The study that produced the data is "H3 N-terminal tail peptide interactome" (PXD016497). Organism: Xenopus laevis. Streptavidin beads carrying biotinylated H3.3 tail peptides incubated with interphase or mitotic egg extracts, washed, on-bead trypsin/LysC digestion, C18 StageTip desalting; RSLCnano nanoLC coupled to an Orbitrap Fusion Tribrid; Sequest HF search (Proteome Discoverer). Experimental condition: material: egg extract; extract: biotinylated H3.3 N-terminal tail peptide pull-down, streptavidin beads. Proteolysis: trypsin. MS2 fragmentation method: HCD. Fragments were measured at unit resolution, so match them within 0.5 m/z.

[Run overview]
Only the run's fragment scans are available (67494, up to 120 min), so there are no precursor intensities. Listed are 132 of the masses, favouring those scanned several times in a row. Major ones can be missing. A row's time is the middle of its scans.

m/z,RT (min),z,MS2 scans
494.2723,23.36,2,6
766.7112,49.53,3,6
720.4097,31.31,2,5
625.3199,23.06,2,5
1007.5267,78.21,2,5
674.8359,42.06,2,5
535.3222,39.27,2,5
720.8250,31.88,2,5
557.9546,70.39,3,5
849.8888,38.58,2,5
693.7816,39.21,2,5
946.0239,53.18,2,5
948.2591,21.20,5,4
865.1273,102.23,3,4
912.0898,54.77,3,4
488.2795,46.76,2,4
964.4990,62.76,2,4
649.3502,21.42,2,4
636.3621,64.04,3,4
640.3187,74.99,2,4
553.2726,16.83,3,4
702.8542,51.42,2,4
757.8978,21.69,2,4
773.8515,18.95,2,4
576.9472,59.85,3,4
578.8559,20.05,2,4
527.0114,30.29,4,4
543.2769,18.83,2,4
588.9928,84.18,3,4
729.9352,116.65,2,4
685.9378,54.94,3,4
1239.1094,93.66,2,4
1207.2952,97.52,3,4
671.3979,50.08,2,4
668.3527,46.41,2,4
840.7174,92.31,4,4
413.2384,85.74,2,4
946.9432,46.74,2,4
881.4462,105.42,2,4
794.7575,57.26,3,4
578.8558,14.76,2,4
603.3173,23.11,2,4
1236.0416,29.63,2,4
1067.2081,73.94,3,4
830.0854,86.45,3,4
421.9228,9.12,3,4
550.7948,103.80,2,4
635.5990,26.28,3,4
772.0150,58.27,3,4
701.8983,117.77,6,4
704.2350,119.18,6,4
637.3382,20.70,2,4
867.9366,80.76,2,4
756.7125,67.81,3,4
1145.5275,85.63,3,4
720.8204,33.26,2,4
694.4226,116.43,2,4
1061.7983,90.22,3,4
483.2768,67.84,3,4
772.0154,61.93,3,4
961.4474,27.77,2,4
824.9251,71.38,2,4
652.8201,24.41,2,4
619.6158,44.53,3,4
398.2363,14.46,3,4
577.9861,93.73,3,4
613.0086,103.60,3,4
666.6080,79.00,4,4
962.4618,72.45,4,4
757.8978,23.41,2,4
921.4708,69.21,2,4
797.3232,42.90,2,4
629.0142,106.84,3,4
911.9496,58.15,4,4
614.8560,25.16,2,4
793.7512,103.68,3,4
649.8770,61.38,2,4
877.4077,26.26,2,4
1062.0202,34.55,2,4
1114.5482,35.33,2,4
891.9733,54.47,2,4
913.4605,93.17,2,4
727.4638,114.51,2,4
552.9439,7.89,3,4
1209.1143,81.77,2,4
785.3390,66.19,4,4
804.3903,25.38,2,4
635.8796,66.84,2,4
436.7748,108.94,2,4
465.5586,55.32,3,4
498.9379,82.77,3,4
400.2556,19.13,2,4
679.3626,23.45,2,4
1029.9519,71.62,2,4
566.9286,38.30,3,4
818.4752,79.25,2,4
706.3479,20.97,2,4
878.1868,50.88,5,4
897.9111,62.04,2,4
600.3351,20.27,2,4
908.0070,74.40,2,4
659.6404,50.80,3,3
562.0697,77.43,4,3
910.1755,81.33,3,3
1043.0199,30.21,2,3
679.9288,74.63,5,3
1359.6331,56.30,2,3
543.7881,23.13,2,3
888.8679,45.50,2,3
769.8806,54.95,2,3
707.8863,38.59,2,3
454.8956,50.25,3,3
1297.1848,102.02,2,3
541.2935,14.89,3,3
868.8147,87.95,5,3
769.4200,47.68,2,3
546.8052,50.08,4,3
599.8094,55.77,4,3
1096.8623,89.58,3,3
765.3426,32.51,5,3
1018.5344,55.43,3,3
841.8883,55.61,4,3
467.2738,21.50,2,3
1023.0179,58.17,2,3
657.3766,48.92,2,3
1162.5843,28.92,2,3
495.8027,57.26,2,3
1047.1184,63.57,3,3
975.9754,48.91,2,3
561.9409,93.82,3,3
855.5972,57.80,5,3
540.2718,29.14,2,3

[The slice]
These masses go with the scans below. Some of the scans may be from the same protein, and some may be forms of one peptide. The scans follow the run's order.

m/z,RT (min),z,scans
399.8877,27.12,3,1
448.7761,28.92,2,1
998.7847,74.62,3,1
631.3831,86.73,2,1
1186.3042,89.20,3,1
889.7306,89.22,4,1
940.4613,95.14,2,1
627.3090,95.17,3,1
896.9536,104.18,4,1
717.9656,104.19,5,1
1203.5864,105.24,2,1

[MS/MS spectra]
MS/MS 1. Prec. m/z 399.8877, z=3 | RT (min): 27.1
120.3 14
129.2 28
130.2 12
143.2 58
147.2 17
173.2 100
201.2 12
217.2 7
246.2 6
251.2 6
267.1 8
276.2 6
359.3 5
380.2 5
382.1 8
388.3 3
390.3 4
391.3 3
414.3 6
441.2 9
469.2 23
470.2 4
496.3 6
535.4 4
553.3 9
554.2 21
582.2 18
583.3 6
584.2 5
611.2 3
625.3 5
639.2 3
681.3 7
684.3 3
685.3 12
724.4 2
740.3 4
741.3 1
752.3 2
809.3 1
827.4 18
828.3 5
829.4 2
Rank 1: SLGLSDEHIVK
Confidence in the match: 99%
Explained peaks:
173.2  a2
129.2  y1-H2O
827.4  y7
147.2  y1
201.2  b2
246.2  y2
414.3  y7++
496.3  y4
625.3  y5
359.3  y3
828.3  y7 isotope
740.3  y6
741.3  y6 isotope

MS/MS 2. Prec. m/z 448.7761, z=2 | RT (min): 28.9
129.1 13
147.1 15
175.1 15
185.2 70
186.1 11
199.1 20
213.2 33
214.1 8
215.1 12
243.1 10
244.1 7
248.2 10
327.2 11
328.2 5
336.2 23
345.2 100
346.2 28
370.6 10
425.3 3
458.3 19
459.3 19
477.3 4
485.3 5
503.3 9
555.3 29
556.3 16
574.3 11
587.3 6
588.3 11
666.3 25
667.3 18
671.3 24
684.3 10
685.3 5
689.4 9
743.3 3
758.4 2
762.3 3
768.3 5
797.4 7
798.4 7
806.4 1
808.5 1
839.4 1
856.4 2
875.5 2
Rank 1: VLEPLPTK
Confidence in the match: 99%
Explained peaks:
345.2  y3
185.2  a2
213.2  b2
555.3  y5
666.3  y6-H2O
458.3  y4
147.1  y1
129.1  y1-H2O
327.2  y3-H2O
684.3  y6
248.2  y2
797.4  y7
685.3  y6 isotope

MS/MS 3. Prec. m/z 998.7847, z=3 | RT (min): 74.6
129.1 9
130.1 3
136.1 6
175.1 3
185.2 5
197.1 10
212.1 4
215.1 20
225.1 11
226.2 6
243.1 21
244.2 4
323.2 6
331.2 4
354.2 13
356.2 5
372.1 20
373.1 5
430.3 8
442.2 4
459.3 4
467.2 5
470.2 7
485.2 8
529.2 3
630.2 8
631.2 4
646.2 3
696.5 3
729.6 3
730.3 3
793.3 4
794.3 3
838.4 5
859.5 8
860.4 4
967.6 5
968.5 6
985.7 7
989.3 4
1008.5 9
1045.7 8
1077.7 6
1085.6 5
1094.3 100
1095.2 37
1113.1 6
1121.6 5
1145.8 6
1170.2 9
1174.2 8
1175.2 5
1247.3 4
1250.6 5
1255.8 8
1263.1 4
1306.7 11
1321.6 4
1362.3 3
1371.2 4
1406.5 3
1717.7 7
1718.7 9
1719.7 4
Rank 1: EIELYGCPPQFPEEEEEEEEEKLAK
Confidence in the match: 90%
Explained peaks:
1094.3  y18++
243.1  b2
372.1  b3
215.1  a2
354.2  b3-H2O
225.1  b2-H2O
1718.7  y14 isotope
129.1  y1-H2O
859.5  y14++
1045.7  y17++
1174.2  y20++
1255.8  y21++
630.2  b5-H2O
485.2  b4
1717.7  y14
136.1  Y immonium
467.2  b4-H2O
373.1  b3 isotope
459.3  y4
442.2  y4-NH3
331.2  y3
631.2  b5-H2O isotope

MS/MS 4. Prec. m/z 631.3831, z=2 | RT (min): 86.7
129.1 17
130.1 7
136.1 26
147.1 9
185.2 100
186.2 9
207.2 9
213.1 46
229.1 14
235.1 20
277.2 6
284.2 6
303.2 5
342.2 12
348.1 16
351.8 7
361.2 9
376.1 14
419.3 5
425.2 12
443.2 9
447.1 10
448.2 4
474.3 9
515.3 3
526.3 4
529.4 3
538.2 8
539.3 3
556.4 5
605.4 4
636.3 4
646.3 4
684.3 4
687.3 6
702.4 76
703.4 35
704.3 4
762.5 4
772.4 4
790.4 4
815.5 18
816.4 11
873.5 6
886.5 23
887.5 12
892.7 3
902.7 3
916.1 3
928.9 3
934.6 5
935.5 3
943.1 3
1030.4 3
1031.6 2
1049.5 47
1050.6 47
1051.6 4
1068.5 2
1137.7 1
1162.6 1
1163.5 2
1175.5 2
Rank 1: VIYALPMLTIK
Confidence in the match: 99%
Explained peaks:
185.2  a2
702.4  y6
1049.5  y9
213.1  b2
703.4  y6 isotope
136.1  Y immonium
886.5  y8
815.5  y7
129.1  y1-H2O
348.1  a3
376.1  b3
887.5  y8 isotope
816.4  y7 isotope
447.1  b4
361.2  y3
147.1  y1
474.3  y4
351.8  y6++
873.5  a8
419.3  a4
303.2  y5++
684.3  y6-H2O
448.2  b4 isotope
605.4  y5
1162.6  y10

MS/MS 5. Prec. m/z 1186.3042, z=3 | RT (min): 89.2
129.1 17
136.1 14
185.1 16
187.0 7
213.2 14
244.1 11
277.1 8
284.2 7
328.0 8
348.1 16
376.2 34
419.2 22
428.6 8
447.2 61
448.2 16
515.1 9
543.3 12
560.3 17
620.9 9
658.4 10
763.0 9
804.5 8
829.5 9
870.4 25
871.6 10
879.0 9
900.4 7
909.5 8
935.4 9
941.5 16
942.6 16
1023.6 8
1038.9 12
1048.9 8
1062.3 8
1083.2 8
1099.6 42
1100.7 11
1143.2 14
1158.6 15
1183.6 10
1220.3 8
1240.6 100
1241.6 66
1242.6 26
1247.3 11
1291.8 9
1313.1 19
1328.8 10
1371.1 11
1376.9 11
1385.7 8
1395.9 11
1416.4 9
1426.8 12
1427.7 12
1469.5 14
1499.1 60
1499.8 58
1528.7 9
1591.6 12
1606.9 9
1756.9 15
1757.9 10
Rank 1: VIYALPMLTIKEDKGTGVVTSVPSDAPDDIAALR via the M+1 peak
Confidence in the match: 90%
Explained peaks:
1240.6  y12
1241.6  y12 isotope
447.2  b4
1499.1  y29++
376.2  b3
870.4  y8
419.2  a4
560.3  b5
941.5  y9
185.1  a2
348.1  a3
448.2  b4 isotope
1158.6  b22++
1756.9  b16-NH3
136.1  Y immonium
213.2  b2
543.3  y5
1757.9  b16-NH3 isotope
658.4  y6
620.9  y12++

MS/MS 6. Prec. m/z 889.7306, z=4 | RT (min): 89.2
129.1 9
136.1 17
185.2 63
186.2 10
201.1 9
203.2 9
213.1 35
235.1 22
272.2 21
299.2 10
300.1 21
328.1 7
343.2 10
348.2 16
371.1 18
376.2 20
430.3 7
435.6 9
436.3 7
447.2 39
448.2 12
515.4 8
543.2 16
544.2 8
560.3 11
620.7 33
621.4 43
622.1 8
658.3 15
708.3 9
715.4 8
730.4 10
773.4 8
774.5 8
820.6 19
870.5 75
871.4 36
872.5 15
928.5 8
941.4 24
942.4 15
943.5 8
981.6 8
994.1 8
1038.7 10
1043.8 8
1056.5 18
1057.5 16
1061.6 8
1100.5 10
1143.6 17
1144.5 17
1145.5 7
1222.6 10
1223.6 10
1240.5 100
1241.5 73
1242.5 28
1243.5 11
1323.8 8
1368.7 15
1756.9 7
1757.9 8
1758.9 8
Relative to scan 4, this peptide measures about 2294.14 Da heavier. Recurring here: that scan's b2, b3 and b4.
Rank 1: VIYALPMLTIKEDKGTGVVTSVPSDAPDDIAALR
Confidence in the match: 90%
Explained peaks:
1240.5  y12
870.5  y8
1241.5  y12 isotope
185.2  a2
447.2  b4
871.4  y8 isotope
213.1  b2
620.7  y12++
941.4  y9
272.2  y5++
376.2  b3
1056.5  y10
136.1  Y immonium
1143.6  y11
543.2  y5
348.2  a3
658.3  y6
448.2  b4 isotope
560.3  b5
1222.6  y12-H2O
435.6  y8++
928.5  b27+++
773.4  y7
1757.9  b16-NH3 isotope
430.3  y4
1756.9  b16-NH3

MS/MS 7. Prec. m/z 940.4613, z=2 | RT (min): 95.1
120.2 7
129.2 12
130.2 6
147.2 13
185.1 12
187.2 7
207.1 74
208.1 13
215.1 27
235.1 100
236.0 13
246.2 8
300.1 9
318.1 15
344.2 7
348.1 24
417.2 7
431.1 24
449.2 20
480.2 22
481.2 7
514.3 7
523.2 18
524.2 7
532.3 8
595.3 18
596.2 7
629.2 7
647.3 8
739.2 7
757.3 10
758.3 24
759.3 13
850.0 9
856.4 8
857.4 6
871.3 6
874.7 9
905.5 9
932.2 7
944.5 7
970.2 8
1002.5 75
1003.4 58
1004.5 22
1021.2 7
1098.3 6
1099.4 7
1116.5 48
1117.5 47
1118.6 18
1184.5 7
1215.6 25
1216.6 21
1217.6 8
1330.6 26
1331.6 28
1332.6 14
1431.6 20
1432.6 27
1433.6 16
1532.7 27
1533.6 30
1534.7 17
Rank 1: SFITTDVNPFYDSFVK
Confidence in the match: 99%
Explained peaks:
235.1  b2
1002.5  y8
207.1  a2
1003.4  y8 isotope
1116.5  y9
1533.6  y13 isotope
1532.7  y13
1330.6  y11
1215.6  y10
758.3  y6
348.1  b3
431.1  b4-H2O
480.2  y4
1216.6  y10 isotope
1431.6  y12
449.2  b4
595.3  y5
147.2  y1
759.3  y6 isotope
905.5  y7
532.3  b5-H2O
246.2  y2
647.3  b6-H2O
120.2  F immonium
481.2  y4 isotope
596.2  y5 isotope
1099.4  y9-NH3

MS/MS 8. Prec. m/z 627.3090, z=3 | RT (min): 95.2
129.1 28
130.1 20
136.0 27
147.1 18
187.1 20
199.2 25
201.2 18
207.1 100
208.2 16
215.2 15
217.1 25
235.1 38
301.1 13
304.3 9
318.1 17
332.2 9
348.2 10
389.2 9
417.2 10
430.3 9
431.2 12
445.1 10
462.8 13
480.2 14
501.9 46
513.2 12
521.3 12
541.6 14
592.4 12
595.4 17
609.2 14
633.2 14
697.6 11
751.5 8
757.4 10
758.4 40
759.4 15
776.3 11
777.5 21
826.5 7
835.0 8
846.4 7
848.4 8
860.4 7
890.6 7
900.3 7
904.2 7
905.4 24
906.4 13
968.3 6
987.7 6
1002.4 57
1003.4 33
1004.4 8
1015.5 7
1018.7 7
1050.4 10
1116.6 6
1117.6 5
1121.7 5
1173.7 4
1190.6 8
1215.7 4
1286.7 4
The same neutral mass as scan 7, at another charge and at about the same time. Recurring here: that scan's y1, y4, y5, y6, y7, y8, y9 and y10.
Rank 1: SFITTDVNPFYDSFVK
Confidence in the match: 99%
Explained peaks:
207.1  a2
1002.4  y8
501.9  y8++
758.4  y6
235.1  b2
1003.4  y8 isotope
129.1  y1-H2O
136.0  Y immonium
217.1  b2-H2O
905.4  y7
147.1  y1
595.4  y5
759.4  y6 isotope
480.2  y4
906.4  y7 isotope
348.2  b3
860.4  b8-H2O
1116.6  y9
1117.6  y9 isotope
1215.7  y10

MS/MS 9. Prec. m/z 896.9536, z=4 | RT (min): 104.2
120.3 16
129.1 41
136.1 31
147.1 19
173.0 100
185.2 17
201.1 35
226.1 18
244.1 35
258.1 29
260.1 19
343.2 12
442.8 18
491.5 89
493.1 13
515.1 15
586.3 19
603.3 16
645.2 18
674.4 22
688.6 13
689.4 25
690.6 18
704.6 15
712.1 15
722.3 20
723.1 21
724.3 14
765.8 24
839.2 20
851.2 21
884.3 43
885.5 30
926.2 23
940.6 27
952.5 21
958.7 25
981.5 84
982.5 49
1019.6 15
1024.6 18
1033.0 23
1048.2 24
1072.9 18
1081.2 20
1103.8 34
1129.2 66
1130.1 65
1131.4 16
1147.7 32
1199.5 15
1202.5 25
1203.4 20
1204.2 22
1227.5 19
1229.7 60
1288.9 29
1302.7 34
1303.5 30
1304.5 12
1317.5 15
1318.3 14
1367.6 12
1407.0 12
Rank 1: SLGLSDEHIVKFSEAEHWLDYFPPLAVEDLK
Confidence in the match: 99%
Explained peaks:
173.0  a2
491.5  y9++
981.5  y9
1129.2  y29+++
982.5  y9 isotope
884.3  y8
129.1  y1-H2O
201.1  b2
1302.7  b22++
1147.7  b20++
136.1  Y immonium
885.5  y8 isotope
258.1  b3
940.6  b17++
674.4  y6
952.5  b9
839.2  b8
147.1  y1
260.1  y2
586.3  y5-NH3
1024.6  b18-H2O++
442.8  y8++
603.3  y5
1317.5  y22++
343.2  a4

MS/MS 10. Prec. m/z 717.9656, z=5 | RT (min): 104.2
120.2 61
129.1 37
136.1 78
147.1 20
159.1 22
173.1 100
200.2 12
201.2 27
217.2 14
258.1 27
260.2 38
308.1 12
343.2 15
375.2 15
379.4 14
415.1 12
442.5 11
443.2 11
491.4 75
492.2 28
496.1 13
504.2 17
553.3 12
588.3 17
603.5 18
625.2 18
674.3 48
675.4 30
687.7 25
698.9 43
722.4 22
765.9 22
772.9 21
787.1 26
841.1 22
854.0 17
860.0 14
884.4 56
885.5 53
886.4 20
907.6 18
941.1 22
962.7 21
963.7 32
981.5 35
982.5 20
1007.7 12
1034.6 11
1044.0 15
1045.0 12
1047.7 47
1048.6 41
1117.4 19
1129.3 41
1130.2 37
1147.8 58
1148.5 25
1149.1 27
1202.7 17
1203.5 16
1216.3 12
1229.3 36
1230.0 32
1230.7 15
Rank 1: SLGLSDEHIVKFSEAEHWLDYFPPLAVEDLK via the M+1 peak
Confidence in the match: 99%
Explained peaks:
173.1  a2
136.1  Y immonium
491.4  y9++
120.2  F immonium
1147.8  b20++
884.4  y8
674.3  y6
260.2  y2
129.1  y1-H2O
1229.3  b21++
981.5  y9
201.2  b2
258.1  b3
159.1  W immonium
147.1  y1
982.5  y9 isotope
603.5  y5
504.2  y4
375.2  y3
343.2  a4

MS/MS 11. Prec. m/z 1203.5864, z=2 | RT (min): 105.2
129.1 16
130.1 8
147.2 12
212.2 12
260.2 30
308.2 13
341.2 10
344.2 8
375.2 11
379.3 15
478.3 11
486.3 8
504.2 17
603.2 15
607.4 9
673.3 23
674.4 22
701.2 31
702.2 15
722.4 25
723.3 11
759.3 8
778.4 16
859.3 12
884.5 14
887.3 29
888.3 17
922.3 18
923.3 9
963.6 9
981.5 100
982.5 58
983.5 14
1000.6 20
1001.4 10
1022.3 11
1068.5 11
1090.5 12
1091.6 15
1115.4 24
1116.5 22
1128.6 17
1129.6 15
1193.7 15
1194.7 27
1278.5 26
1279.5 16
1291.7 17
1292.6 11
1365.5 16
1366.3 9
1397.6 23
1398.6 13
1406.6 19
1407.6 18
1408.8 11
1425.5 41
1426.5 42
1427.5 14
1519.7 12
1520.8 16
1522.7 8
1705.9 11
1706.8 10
Relative to scan 9, this peptide measures about 1178.63 Da lighter. Shared peaks include that scan's y1, y2, y5, y6, y8 and y9.
Rank 1: FSEAEHWLDYFPPLAVEDLK
Confidence in the match: 99%
Explained peaks:
981.5  y9
982.5  y9 isotope
1426.5  b11 isotope
1425.5  b11
701.2  b6
260.2  y2
887.3  b7
1194.7  precursor-H2O++
1278.5  b10
1115.4  b9
673.3  a6
1397.6  a11
674.4  y6
1406.6  y12
1291.7  y11
504.2  y4
888.3  b7 isotope
1128.6  y10
129.1  y1-H2O
1279.5  b10 isotope
702.2  b6 isotope
603.2  y5
1129.6  y10 isotope
884.5  y8
1519.7  y13
147.2  y1
859.3  a7
1705.9  y14
1292.6  y11 isotope
375.2  y3
1706.8  y14 isotope
963.6  y9-H2O
1522.7  b12

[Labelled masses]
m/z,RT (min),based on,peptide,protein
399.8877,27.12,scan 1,SLGLSDEHIVK,lars1.L
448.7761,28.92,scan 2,VLEPLPTK,lars1.L
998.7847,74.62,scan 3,EIELYGCPPQFPEEEEEEEEEKLAK,lars1.L
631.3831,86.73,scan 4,VIYALPMLTIK,lars1.L
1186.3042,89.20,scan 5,VIYALPMLTIKEDKGTGVVTSVPSDAPDDIAALR via the M+1 peak,lars1.L
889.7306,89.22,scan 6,VIYALPMLTIKEDKGTGVVTSVPSDAPDDIAALR,lars1.L
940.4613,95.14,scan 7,SFITTDVNPFYDSFVK,lars1.L
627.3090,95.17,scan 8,SFITTDVNPFYDSFVK,lars1.L
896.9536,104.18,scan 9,SLGLSDEHIVKFSEAEHWLDYFPPLAVEDLK,lars1.L
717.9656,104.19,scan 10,SLGLSDEHIVKFSEAEHWLDYFPPLAVEDLK via the M+1 peak,lars1.L
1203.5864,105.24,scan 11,FSEAEHWLDYFPPLAVEDLK,lars1.L

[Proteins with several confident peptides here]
- Scans 1, 2, 3, 4, 5, 6, 7, 8, 9, 10 and 11: 8 peptides of Leucine--tRNA ligase, cytoplasmic (lars1.L, Q6AX83). These scans cover residues 107-131, 165-195, 206-221, 273-280 and 373-406 of its 1178 residues.